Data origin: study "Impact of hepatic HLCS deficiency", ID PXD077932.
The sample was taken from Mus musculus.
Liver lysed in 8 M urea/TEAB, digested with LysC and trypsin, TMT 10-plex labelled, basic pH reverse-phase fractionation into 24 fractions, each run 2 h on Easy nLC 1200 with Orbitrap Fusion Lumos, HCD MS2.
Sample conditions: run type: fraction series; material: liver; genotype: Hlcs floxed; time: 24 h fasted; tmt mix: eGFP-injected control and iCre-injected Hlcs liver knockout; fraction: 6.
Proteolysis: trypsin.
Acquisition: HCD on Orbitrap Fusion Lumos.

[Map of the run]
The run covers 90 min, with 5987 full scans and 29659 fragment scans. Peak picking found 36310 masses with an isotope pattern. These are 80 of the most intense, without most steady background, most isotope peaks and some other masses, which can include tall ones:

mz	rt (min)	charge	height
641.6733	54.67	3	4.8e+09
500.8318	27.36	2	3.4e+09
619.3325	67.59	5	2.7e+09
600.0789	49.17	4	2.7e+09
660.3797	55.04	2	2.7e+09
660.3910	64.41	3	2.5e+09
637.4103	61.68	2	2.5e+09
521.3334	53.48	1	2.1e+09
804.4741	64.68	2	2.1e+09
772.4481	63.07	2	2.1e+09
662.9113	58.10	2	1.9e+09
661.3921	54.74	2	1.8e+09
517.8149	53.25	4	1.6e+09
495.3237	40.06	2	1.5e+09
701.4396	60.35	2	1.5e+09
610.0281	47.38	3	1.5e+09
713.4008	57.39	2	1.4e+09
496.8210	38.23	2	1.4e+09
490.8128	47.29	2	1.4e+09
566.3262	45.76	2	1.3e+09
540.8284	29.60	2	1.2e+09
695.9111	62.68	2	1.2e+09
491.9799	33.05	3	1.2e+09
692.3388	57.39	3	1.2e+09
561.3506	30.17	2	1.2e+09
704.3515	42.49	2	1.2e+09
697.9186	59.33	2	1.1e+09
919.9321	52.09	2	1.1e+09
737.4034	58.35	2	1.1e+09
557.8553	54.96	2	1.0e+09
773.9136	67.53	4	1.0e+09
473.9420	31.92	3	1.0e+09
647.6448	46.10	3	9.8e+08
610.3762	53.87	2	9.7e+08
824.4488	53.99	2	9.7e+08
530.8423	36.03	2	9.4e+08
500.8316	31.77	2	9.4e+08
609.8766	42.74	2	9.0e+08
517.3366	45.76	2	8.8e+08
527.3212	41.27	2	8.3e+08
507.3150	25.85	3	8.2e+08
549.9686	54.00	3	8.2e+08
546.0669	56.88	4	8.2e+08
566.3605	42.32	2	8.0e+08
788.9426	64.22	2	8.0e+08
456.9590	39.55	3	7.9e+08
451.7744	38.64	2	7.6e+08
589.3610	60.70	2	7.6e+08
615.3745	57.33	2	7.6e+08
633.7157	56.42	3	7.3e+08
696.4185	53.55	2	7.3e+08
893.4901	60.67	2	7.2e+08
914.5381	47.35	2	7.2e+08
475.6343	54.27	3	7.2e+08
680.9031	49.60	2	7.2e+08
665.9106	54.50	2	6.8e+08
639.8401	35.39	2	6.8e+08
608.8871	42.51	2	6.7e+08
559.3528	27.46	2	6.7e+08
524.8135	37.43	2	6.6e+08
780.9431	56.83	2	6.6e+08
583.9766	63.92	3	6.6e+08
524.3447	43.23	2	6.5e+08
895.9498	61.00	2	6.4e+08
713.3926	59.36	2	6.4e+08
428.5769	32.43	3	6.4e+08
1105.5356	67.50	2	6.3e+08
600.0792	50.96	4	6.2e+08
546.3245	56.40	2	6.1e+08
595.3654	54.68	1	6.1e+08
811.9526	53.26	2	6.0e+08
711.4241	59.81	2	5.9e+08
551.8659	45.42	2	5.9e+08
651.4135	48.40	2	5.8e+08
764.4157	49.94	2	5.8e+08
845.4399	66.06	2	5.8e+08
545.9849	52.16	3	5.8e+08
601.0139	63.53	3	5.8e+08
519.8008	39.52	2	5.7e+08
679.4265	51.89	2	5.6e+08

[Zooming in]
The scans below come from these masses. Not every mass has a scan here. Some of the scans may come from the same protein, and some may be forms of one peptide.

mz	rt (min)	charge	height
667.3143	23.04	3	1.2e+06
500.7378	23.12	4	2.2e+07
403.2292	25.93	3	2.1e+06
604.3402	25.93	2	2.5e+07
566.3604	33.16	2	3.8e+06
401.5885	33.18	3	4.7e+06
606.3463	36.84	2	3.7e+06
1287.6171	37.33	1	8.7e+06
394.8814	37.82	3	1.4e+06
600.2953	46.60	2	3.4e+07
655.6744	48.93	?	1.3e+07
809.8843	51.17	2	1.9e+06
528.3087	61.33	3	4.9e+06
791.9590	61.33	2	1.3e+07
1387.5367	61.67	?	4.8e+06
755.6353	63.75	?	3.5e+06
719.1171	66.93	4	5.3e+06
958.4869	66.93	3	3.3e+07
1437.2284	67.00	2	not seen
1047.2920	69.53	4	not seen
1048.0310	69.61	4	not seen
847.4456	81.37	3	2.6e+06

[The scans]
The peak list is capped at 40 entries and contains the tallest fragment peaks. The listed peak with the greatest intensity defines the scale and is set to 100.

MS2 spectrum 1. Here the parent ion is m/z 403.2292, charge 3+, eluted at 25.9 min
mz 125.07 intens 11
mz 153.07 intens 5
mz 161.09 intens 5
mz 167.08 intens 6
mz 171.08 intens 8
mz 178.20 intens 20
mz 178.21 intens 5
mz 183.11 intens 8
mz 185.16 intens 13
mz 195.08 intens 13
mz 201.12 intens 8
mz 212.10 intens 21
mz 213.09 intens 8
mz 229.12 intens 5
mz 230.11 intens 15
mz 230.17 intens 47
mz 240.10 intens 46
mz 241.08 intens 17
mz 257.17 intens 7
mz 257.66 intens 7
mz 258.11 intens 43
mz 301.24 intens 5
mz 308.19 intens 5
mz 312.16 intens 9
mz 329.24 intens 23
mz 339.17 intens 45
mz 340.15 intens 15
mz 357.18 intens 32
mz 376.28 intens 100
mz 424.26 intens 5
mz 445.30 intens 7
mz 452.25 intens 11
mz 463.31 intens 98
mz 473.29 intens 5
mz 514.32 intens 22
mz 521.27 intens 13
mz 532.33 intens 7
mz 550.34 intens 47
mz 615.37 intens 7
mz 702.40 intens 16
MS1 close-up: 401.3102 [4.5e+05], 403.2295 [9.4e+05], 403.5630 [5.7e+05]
Ion assignments: 376.28: y1, 463.31: y2, 550.34: y3, 230.17: intact tag, 240.10: b2-H2O, 339.17: b3-H2O, 258.11: b2, 357.18: b3, 241.08: b2-NH3, 230.11: a2, 340.15: b3-NH3, 452.25: b4-H2O, 201.12: int. IS, 183.11: int. IS-H2O, 445.30: y2-H2O, 532.33: y3-H2O, 229.12: int. EV
What it could be:
* QEVISTSSK[TMT6plex] (prob. 99%)
Source protein: Small ribosomal subunit protein RACK1 (Rack1, P68040)

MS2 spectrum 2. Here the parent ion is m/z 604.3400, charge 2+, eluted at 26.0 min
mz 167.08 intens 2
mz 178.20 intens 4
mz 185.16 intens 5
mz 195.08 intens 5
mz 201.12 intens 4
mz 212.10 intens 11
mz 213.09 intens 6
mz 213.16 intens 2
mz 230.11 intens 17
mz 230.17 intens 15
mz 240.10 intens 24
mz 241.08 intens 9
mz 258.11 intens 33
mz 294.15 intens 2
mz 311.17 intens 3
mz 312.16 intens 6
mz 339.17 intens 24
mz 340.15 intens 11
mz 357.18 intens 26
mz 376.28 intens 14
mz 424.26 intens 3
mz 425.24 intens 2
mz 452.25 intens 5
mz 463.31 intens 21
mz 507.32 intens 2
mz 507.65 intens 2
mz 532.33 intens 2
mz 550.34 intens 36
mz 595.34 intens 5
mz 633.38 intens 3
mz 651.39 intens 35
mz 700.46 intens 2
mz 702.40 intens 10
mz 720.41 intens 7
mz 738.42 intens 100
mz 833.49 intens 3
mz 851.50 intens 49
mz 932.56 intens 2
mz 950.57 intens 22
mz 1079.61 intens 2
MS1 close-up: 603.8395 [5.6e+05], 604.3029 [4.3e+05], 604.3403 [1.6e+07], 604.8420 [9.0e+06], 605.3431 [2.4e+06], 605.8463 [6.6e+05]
Same neutral mass as scan 1, at another charge and at about the same time. Recurring here: scan 1's b2, b3, y1, y2 and y3.
Ion assignments: 738.42: y5, 851.50: y6, 550.34: y3, 651.39: y4, 258.11: b2, 357.18: b3, 240.10: b2-H2O, 339.17: b3-H2O, 950.57: y7, 463.31: y2, 230.11: a2, 230.17: intact tag, 376.28: y1, 340.15: b3-NH3, 241.08: b2-NH3, 720.41: y5-H2O, 595.34: precursor-H2O 2+, 452.25: b4-H2O, 185.16: int. VI-CO, 201.12: int. IS, 833.49: y6-H2O, 633.38: y4-H2O, 1079.61: y8, 532.33: y3-H2O, 932.56: y7-H2O, 213.16: int. VI
What it could be:
* QEVISTSSK[TMT6plex] (prob. 99%)
Source protein: Small ribosomal subunit protein RACK1 (Rack1, P68040)

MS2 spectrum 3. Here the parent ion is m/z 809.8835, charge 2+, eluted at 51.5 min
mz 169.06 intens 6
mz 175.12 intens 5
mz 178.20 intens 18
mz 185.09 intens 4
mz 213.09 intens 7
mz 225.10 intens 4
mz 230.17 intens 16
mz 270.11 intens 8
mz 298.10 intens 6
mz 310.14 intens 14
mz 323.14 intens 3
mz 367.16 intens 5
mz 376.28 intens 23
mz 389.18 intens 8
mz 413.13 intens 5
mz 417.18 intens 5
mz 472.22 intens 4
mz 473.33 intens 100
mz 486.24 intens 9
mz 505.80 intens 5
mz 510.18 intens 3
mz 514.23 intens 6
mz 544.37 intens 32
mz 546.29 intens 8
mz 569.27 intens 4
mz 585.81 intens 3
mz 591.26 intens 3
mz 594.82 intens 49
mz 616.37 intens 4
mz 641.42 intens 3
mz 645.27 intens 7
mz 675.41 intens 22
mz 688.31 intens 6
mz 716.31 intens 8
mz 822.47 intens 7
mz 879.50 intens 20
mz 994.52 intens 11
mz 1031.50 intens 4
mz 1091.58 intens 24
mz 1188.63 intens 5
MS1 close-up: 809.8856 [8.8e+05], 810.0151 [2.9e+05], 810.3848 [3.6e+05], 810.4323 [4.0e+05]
Ion assignments: 473.33: y2, 594.82: y9 2+, 544.37: y3, 1091.58: y8, 376.28: y1, 675.41: y4, 879.50: y6, 230.17: intact tag, 310.14: int. DPP, 994.52: y7, 270.11: int. PDG, 546.29: y8 2+, 645.27: int. PPDGFM, 213.09: int. DP, 822.47: y5, 514.23: int. PPDGF, 298.10: b3-H2O, 169.06: b2-H2O, 417.18: int. PDGF, 413.13: b4-H2O, 367.16: int. PPDG, 1188.63: y9, 185.09: int. DP-CO, 510.18: b5-H2O, 585.81: y9-H2O 2+
What it could be:
* EGEDPPDGFMAPK[TMT6plex] (prob. 99%)
Source protein: Bifunctional 3'-phosphoadenosine 5'-phosphosulfate synthase 2 (Papss2, O88428)

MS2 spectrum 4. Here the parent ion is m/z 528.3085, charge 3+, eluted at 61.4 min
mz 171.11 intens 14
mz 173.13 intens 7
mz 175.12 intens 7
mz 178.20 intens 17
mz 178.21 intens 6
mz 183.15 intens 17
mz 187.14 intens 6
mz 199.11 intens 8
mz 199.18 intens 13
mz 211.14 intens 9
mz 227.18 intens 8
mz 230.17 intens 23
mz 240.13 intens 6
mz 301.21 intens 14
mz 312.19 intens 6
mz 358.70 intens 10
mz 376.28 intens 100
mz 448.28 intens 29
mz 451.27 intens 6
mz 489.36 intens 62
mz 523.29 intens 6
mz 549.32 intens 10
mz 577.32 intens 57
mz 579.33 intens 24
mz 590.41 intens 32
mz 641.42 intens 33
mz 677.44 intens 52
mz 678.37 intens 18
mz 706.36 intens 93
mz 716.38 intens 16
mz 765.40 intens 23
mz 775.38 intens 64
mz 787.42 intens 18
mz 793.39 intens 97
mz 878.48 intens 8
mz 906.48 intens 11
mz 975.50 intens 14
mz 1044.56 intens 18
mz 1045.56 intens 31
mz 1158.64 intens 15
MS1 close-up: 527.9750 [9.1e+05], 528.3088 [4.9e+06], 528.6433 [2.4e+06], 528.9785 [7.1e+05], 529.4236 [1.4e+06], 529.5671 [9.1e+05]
Ion assignments: 376.28: y1, 793.39: b5, 706.36: b4, 775.38: b5-H2O, 489.36: y2, 577.32: b3, 677.44: y4, 590.41: y3, 448.28: b2, 230.17: intact tag, 765.40: a5, 678.37: a4, 301.21: b1, 975.50: b7-H2O, 906.48: b6, 549.32: a3, 878.48: a6
What it could be:
* [TMT6plex]-AFEESLSTLK[TMT6plex] (prob. 99%)
Source protein: Endothelin-converting enzyme 1 (Ece1, Q4PZA2)

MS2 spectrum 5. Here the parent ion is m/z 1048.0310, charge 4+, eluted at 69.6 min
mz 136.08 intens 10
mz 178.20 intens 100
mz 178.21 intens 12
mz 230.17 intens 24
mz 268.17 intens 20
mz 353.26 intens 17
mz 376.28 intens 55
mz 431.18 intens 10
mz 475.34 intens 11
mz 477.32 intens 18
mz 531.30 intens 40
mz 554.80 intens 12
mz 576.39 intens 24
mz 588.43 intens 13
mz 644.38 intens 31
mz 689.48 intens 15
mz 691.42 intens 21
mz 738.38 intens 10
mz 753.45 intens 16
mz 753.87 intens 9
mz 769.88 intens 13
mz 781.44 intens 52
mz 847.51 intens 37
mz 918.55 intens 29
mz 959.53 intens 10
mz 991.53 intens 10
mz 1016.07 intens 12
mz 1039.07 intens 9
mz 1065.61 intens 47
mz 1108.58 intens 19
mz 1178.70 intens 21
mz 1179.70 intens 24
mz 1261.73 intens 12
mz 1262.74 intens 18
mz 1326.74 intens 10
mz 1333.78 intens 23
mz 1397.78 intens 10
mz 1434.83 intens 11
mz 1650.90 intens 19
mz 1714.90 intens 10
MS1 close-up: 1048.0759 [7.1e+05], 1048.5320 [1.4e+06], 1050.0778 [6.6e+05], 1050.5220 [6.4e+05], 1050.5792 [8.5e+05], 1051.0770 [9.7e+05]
Ion assignments: 376.28: y1, 781.44: b5, 531.30: b3, 644.38: b4, 230.17: intact tag, 1108.58: b8, 753.45: a5, 689.48: y4, 769.88: b11 2+, 588.43: y3, 554.80: b8 2+, 475.34: y2, 431.18: int. PWM[Oxidation], 136.08: imm. Y
What it could be:
* [TMT6plex]-SVDLHPTEPWM[Oxidation]LASLYN[Deamidated]GSVC[Carbamidomethyl]VWNHETQTLVK[TMT6plex] with an M+2 precursor (prob. 70%)
* [TMT6plex]-SVDLHPTEPWM[Oxidation]LASLYNGSVC[Carbamidomethyl]VWN[Deamidated]HETQTLVK[TMT6plex] with an M+2 precursor (prob. 10%)
Source protein: Coatomer subunit beta' (Copb2, O55029)

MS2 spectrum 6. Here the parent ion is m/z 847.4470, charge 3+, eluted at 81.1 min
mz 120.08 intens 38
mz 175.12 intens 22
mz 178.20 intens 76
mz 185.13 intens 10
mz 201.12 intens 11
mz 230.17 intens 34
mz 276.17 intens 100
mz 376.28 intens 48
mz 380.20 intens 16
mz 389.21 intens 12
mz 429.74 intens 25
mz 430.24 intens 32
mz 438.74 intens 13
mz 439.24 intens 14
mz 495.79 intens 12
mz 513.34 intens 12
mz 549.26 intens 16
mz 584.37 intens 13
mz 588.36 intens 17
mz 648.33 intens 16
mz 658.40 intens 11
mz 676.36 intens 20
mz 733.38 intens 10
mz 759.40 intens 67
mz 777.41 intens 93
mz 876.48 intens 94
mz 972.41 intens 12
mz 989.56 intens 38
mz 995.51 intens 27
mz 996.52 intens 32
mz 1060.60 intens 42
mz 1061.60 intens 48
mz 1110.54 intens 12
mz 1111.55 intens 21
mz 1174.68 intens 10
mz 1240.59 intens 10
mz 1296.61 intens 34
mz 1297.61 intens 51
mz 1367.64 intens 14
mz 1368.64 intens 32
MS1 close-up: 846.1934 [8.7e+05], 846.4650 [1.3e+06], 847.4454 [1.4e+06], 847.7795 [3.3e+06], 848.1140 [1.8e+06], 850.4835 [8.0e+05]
Ion assignments: 276.17: y2, 876.48: b7, 777.41: b6, 759.40: b6-H2O, 1297.61: y12 13C, 1061.60: b9 13C, 1060.60: b9, 120.08: imm. F, 989.56: b8, 230.17: intact tag, 1296.61: y12, 996.52: y9 13C, 995.51: y9, 175.12: y1, 676.36: b5, 549.26: y5, 648.33: y6, 1367.64: y13, 1110.54: y10, 201.12: int. TV, 185.13: int. LA
What it could be:
* [TMT6plex]-AFNGGTVLAIAGEDFSIVASDTR (prob. 99%)
Source protein: Proteasome subunit beta type-1 (Psmb1, O09061)

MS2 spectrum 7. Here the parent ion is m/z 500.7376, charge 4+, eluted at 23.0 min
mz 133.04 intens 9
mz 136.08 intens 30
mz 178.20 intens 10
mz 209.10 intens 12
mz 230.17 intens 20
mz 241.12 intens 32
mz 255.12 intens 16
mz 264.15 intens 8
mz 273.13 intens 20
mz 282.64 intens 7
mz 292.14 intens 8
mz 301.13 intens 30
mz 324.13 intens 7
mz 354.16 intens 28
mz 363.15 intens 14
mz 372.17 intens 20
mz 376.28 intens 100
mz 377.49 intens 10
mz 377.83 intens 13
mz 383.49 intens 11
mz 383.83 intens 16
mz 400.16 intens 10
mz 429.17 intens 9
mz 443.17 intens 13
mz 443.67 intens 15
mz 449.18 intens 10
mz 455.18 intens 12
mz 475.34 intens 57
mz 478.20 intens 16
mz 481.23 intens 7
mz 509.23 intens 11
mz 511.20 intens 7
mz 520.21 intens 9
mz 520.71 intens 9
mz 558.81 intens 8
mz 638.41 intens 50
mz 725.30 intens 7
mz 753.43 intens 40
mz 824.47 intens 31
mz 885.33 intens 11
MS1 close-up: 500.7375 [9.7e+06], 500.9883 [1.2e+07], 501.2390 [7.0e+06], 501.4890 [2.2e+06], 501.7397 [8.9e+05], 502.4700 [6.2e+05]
Ion assignments: 376.28: y1, 475.34: y2, 638.41: y3, 753.43: y4, 824.47: y5, 301.13: b2, 136.08: imm. Y, 354.16: b3-H2O, 372.17: b3, 230.17: intact tag, 273.13: a2, 478.20: int. PGHAD, 255.12: b4 2+, 443.67: b7 2+ 13C, 363.15: b6 2+, 443.17: b7 2+, 209.10: int. AH, 885.33: b7, 509.23: b4, 520.71: b9 2+ 13C, 520.21: b9 2+, 133.04: imm. C(cam), 292.14: int. PGH, 481.23: a4, 511.20: b9-H2O 2+, 725.30: b6, 324.13: int. HAD
What it could be:
* HYAHTDC[Carbamidomethyl]PGHADYVK[TMT6plex] (prob. 99%)
Source protein: Elongation factor Tu, mitochondrial (Tufm, Q8BFR5)

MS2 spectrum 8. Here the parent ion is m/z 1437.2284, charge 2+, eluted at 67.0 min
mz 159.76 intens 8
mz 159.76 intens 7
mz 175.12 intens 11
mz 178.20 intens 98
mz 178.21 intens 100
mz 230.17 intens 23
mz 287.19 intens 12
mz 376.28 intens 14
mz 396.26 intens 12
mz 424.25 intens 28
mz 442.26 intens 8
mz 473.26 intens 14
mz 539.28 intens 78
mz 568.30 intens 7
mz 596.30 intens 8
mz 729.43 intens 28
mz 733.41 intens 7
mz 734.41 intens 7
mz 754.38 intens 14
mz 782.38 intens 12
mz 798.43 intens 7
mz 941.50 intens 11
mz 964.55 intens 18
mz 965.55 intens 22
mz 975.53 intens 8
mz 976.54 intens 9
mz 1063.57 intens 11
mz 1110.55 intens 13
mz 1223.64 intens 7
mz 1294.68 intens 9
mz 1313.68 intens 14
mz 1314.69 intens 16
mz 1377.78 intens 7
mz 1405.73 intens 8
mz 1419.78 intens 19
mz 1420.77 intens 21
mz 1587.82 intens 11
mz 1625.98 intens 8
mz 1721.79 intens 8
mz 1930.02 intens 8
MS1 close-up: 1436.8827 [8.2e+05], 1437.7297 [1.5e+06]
Ion assignments: 539.28: b3, 424.25: b2, 729.43: y7-CH4SO, 230.17: intact tag, 1314.69: y12-CH4SO 13C, 1313.68: y12-CH4SO, 754.38: a5, 1110.55: b8, 287.19: b1, 396.26: a2, 782.38: b5, 941.50: y9-CH4SO, 175.12: y1, 1294.68: b10, 596.30: b4, 1223.64: b9, 568.30: a4
What it could be:
* [TMT6plex]-GHN[Deamidated]GWVTQIATTPQFPDM[Oxidation]ILSASR (prob. 85%)
Source protein: Small ribosomal subunit protein RACK1 (Rack1, P68040)

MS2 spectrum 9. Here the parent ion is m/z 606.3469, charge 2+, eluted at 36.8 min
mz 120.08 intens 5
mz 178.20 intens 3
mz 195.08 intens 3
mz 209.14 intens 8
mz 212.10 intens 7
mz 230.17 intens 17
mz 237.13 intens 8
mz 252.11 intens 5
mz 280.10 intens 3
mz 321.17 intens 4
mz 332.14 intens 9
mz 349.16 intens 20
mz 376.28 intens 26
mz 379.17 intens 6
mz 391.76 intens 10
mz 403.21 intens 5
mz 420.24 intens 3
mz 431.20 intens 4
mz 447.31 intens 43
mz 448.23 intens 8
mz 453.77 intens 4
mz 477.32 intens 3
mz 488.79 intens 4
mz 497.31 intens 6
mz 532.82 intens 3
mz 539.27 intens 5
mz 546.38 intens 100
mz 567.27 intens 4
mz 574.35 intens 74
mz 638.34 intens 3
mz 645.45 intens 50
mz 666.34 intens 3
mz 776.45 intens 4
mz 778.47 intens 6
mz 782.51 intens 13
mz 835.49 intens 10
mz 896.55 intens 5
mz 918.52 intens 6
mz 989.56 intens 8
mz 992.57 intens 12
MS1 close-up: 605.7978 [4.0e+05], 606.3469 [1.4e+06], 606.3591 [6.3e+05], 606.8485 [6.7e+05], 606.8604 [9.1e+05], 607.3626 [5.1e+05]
Ion assignments: 574.35: precursor-CH4SO 2+, 376.28: y1, 230.17: intact tag, 835.49: y6, 778.47: y5, 120.08: imm. F, 477.32: y2
What it could be:
* [TMT6plex]-M[Oxidation]GPGFTK[TMT6plex] (prob. 90%)
Source protein: Prostaglandin G/H synthase 1 (Ptgs1, P22437)

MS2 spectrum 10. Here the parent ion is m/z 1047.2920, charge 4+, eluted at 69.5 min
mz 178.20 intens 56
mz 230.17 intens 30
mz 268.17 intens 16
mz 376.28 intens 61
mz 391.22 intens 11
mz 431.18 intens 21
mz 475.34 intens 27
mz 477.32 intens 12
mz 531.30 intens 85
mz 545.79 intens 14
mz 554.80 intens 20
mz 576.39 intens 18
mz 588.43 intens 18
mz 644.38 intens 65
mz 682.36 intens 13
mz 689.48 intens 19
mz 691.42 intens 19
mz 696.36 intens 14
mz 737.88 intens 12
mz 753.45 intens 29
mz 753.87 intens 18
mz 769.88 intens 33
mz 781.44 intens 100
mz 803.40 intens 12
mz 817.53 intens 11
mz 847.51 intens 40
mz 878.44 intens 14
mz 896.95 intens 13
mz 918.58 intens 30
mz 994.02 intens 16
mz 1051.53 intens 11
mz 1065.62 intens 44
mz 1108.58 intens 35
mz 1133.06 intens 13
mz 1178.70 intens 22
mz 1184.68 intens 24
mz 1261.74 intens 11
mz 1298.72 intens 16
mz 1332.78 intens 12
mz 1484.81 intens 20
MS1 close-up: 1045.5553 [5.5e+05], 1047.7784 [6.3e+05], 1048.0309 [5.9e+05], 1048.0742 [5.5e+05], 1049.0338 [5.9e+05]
Ion assignments: 781.44: b5, 531.30: b3, 644.38: b4, 376.28: y1, 1108.58: b8, 769.88: b11 2+, 230.17: intact tag, 918.58: y6, 753.45: a5, 475.34: y2, 1184.68: y8, 431.18: int. PWM[Oxidation], 554.80: b8 2+, 1484.81: y10, 689.48: y4, 588.43: y3, 994.02: y15 2+, 1298.72: y9, 696.36: b10 2+, 545.79: b8-H2O 2+, 817.53: y5, 391.22: b5 2+
What it could be:
* [TMT6plex]-SVDLHPTEPWM[Oxidation]LASLYNGSVC[Carbamidomethyl]VWNHETQTLVK[TMT6plex] (prob. 90%)
Source protein: Coatomer subunit beta' (Copb2, O55029)

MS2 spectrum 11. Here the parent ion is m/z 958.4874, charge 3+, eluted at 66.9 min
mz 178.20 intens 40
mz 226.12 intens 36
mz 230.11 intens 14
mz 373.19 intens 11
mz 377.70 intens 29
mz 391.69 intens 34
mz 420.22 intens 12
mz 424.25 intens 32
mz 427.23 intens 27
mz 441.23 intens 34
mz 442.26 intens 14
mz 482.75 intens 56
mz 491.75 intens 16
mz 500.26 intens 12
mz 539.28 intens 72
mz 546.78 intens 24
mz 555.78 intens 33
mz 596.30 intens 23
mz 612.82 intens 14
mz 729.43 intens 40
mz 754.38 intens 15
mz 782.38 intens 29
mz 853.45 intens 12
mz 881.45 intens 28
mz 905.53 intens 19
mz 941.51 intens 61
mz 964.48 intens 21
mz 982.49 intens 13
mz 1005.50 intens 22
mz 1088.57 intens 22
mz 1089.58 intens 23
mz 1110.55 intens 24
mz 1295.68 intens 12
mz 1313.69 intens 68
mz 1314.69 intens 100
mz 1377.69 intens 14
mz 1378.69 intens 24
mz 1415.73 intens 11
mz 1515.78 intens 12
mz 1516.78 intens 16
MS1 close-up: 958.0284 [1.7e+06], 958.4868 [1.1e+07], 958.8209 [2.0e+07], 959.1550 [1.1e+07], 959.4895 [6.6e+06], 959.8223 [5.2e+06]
Same neutral mass as scan 8, at another charge and at about the same time. Recurring here: scan 8's b2, b3, b4, b5 and b8.
Ion assignments: 1314.69: y12-CH4SO 13C, 539.28: b3, 1313.69: y12-CH4SO, 941.51: y9-CH4SO, 482.75: b7-H2O 2+, 729.43: y7-CH4SO, 226.12: int. PQ, 441.23: b6 2+, 391.69: b5 2+, 555.78: b8 2+, 424.25: b2, 782.38: b5, 881.45: b6, 1378.69: b11-NH3, 546.78: b8-H2O 2+, 1110.55: b8, 596.30: b4, 1089.58: y10-CH4SO 13C, 1088.57: y10-CH4SO, 1005.50: y9, 964.48: b7-H2O, 1516.78: y14-CH4SO 13C, 491.75: b7 2+, 754.38: a5, 230.11: int. TQ, 1377.69: y12, 982.49: b7, 420.22: y4, 1515.78: y14-CH4SO, 853.45: a6, 373.19: int. PQF
What it could be:
* [TMT6plex]-GHN[Deamidated]GWVTQIATTPQFPDM[Oxidation]ILSASR (prob. 90%)
Source protein: Small ribosomal subunit protein RACK1 (Rack1, P68040)

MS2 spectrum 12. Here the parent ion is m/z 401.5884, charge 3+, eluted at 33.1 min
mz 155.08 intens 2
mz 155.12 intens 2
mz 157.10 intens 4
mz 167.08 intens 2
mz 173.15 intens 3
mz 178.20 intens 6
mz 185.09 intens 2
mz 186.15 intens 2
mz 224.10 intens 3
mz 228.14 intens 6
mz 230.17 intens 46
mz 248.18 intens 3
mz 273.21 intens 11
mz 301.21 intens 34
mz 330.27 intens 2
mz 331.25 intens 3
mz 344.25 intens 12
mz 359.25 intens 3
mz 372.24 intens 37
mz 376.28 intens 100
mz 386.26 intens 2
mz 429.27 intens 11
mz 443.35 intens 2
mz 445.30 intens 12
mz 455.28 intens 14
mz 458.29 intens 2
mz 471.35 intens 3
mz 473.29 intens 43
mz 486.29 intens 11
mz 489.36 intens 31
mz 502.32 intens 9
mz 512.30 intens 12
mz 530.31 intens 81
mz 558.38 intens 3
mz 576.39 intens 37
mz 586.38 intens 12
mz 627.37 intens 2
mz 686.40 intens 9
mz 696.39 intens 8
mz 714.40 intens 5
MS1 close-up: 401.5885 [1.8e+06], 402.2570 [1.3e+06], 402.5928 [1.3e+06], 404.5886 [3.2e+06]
Ion assignments: 376.28: y1, 530.31: b4, 230.17: intact tag, 473.29: b3, 576.39: y3, 372.24: b2, 301.21: b1, 489.36: y2, 455.28: b3-H2O, 344.25: a2, 512.30: b4-H2O, 445.30: a3, 273.21: a1, 686.40: a6, 502.32: a4, 696.39: b6-H2O, 714.40: b6, 157.10: int. PS-CO, 471.35: y2-H2O, 558.38: y3-H2O, 359.25: y1-NH3, 167.08: int. PS-H2O, 185.09: int. PS, 155.08: int. GP, 627.37: b5
What it could be:
* [TMT6plex]-AATGPSIK[TMT6plex] (prob. 99%)
Source protein: Small ribosomal subunit protein RACK1 (Rack1, P68040)

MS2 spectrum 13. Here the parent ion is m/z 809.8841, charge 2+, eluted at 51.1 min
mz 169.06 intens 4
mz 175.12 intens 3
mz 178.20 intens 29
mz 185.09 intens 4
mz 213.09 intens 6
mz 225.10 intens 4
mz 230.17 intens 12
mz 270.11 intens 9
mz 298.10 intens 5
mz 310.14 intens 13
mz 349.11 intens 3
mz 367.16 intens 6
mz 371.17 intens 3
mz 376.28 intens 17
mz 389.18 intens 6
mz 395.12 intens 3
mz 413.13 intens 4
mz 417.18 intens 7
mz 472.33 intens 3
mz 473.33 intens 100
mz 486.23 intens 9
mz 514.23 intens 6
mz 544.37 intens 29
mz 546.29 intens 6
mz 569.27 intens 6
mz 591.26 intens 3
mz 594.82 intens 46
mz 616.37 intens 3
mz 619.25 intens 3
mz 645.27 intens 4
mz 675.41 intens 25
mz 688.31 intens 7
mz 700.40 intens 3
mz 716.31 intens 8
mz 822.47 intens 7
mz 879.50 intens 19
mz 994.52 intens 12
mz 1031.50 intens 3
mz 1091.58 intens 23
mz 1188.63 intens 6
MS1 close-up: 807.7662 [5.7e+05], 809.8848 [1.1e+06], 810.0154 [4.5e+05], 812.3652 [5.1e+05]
The same precursor as scan 3 and at about the same time. The peaks in common include scan 3's y4, y5, y6, y7, y8, y8 2+, y9 and y9 2+.
Ion assignments: 473.33: y2, 594.82: y9 2+, 544.37: y3, 675.41: y4, 1091.58: y8, 879.50: y6, 376.28: y1, 310.14: int. DPP, 230.17: intact tag, 994.52: y7, 270.11: int. PDG, 417.18: int. PDGF, 822.47: y5, 1188.63: y9, 213.09: int. DP, 514.23: int. PPDGF, 546.29: y8 2+, 367.16: int. PPDG, 298.10: b3-H2O, 645.27: int. PPDGFM, 169.06: b2-H2O, 413.13: b4-H2O, 185.09: int. DP-CO, 619.25: int. PDGFMA
What it could be:
* EGEDPPDGFMAPK[TMT6plex] (prob. 99%)
Source protein: Bifunctional 3'-phosphoadenosine 5'-phosphosulfate synthase 2 (Papss2, O88428)

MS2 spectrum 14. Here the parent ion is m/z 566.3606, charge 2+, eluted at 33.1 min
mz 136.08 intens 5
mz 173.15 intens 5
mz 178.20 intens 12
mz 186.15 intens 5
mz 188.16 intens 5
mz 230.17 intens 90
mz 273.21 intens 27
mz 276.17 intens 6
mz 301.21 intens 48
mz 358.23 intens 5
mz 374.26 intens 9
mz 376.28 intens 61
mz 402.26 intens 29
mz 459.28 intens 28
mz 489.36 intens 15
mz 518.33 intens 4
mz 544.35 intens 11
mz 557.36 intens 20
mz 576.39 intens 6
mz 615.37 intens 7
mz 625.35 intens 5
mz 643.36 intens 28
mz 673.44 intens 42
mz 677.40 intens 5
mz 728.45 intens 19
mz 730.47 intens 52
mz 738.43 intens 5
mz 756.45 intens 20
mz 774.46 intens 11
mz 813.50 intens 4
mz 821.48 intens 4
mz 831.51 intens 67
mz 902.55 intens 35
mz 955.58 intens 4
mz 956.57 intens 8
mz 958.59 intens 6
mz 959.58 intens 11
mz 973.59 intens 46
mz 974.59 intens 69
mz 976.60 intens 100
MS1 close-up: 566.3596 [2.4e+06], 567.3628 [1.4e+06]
Against scan 12, this peptide measures about 71.04 Da lighter. The two peak together, so the shorter may have broken off the longer in the ion source. Recurring here: scan 12's b1, y1, y2 and y3. Moved by the same mass: scan 12's b3 to 402.26 (b2 here), b4 to 459.28 (b3 here), b6 to 643.36 (b5 here).
Ion assignments: 230.17: intact tag, 831.51: y6, 376.28: y1, 730.47: y5, 301.21: b1, 673.44: y4, 402.26: b2, 643.36: b5, 459.28: b3, 273.21: a1, 756.45: b6, 557.36: precursor-H2O 2+, 728.45: a6, 489.36: y2, 374.26: a2, 615.37: a5, 576.39: y3, 738.43: b6-H2O, 625.35: b5-H2O, 813.50: y6-H2O
What it could be:
* [TMT6plex]-ATGPSIK[TMT6plex] (prob. 99%)
Source protein: Small ribosomal subunit protein RACK1 (Rack1, P68040)

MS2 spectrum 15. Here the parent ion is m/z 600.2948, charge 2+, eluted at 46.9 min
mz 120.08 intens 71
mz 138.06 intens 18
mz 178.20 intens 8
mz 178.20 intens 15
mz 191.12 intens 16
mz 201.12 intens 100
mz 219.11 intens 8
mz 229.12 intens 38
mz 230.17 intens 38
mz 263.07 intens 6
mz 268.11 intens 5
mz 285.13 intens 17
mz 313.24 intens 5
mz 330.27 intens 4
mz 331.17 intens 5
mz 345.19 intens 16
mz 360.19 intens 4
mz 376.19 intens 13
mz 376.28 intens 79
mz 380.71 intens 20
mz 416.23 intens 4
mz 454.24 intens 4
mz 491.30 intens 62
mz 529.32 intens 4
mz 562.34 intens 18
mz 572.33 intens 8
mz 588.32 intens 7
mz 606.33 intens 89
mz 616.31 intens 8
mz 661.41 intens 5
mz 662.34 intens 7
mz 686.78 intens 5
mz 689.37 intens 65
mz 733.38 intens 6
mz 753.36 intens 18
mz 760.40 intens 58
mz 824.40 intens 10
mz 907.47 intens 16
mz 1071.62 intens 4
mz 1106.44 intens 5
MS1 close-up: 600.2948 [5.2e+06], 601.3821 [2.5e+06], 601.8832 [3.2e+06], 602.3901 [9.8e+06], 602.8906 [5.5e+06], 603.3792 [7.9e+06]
Ion assignments: 201.12: a2, 606.33: y3, 376.28: y1, 120.08: imm. F, 689.37: y4-CH4SO, 491.30: y2, 760.40: y5-CH4SO, 229.12: b2, 230.17: intact tag, 753.36: y4, 907.47: y6-CH4SO, 191.12: int. FA-CO, 376.19: b3, 824.40: y5, 219.11: int. FA, 588.32: y3-H2O, 263.07: int. M[Oxidation]D
What it could be:
* DIFAM[Oxidation]DDK[TMT6plex] (prob. 99%)
Source protein: Succinate--CoA ligase [GDP-forming] subunit beta, mitochondrial (Suclg2, Q9Z2I8)

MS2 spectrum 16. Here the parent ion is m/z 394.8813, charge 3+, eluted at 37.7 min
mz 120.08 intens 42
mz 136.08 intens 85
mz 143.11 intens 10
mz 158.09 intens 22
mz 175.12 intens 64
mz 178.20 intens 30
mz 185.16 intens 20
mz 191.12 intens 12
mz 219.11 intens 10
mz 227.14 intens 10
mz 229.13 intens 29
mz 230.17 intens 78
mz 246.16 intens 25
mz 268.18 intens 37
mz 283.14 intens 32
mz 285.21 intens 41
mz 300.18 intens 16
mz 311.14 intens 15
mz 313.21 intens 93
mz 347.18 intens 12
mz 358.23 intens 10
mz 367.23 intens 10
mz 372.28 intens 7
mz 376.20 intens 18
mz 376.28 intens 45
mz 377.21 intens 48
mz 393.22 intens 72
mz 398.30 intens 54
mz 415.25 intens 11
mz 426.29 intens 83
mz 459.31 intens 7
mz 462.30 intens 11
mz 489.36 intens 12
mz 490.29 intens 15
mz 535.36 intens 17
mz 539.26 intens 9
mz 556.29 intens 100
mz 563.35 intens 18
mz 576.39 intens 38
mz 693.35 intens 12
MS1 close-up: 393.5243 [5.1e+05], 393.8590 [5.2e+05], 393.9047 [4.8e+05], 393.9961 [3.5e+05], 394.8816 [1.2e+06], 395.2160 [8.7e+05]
Ion assignments: 556.29: y4, 136.08: imm. Y, 426.29: b2-CH4SO, 230.17: intact tag, 393.22: y3, 175.12: y1, 377.21: b1, 120.08: imm. F, 283.14: int. YF-CO, 229.13: y2-NH3, 246.16: y2, 158.09: y1-NH3, 376.20: y3-NH3, 563.35: b3-CH4SO, 311.14: int. YF, 490.29: b2, 191.12: int. FA-CO, 693.35: y5, 347.18: y5 2+, 462.30: a2, 219.11: int. FA, 539.26: y4-NH3
What it could be:
* [TMT6plex]-M[Oxidation]LHYFAR (prob. 99%)
Source protein: Beta-mannosidase (Manba, Q8K2I4)

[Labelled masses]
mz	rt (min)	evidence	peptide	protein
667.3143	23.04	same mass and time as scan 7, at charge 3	HYAHTDC[Carbamidomethyl]PGHADYVK[TMT6plex]	Tufm
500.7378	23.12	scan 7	HYAHTDC[Carbamidomethyl]PGHADYVK[TMT6plex]	Tufm
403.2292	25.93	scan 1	QEVISTSSK[TMT6plex]	Rack1
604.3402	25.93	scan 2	QEVISTSSK[TMT6plex]	Rack1
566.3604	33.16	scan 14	[TMT6plex]-ATGPSIK[TMT6plex]	Rack1
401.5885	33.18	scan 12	[TMT6plex]-AATGPSIK[TMT6plex]	Rack1
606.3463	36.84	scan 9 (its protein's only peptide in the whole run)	[TMT6plex]-M[Oxidation]GPGFTK[TMT6plex]	Ptgs1 (rests on one peptide)
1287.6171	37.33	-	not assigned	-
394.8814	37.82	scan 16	[TMT6plex]-M[Oxidation]LHYFAR	Manba
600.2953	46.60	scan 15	DIFAM[Oxidation]DDK[TMT6plex]	Suclg2
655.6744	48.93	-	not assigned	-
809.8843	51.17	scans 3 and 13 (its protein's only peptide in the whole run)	EGEDPPDGFMAPK[TMT6plex]	Papss2 (rests on one peptide)
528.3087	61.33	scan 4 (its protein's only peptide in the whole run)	[TMT6plex]-AFEESLSTLK[TMT6plex]	Ece1 (rests on one peptide)
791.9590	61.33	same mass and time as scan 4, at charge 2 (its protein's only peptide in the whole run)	[TMT6plex]-AFEESLSTLK[TMT6plex]	Ece1 (rests on one peptide)
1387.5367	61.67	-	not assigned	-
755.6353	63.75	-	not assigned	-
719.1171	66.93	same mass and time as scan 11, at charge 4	[TMT6plex]-GHN[Deamidated]GWVTQIATTPQFPDM[Oxidation]ILSASR	Rack1
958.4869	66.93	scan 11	[TMT6plex]-GHN[Deamidated]GWVTQIATTPQFPDM[Oxidation]ILSASR	Rack1
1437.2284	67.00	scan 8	[TMT6plex]-GHN[Deamidated]GWVTQIATTPQFPDM[Oxidation]ILSASR	Rack1
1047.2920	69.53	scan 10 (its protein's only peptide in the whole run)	[TMT6plex]-SVDLHPTEPWM[Oxidation]LASLYNGSVC[Carbamidomethyl]VWNHETQTLVK[TMT6plex]	Copb2 (rests on one peptide)
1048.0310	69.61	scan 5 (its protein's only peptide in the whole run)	[TMT6plex]-SVDLHPTEPWM[Oxidation]LASLYN[Deamidated]GSVC[Carbamidomethyl]VWNHETQTLVK[TMT6plex] with an M+2 precursor (uncertain)	Copb2 (rests on one peptide)
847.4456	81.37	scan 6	[TMT6plex]-AFNGGTVLAIAGEDFSIVASDTR	Psmb1

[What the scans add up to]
- Scans 1, 2, 8, 11, 12 and 14: 4 peptides of Small ribosomal subunit protein RACK1 (Rack1, P68040). These scans cover residues 13-36, 250-257 and 272-280 of its 317 residues.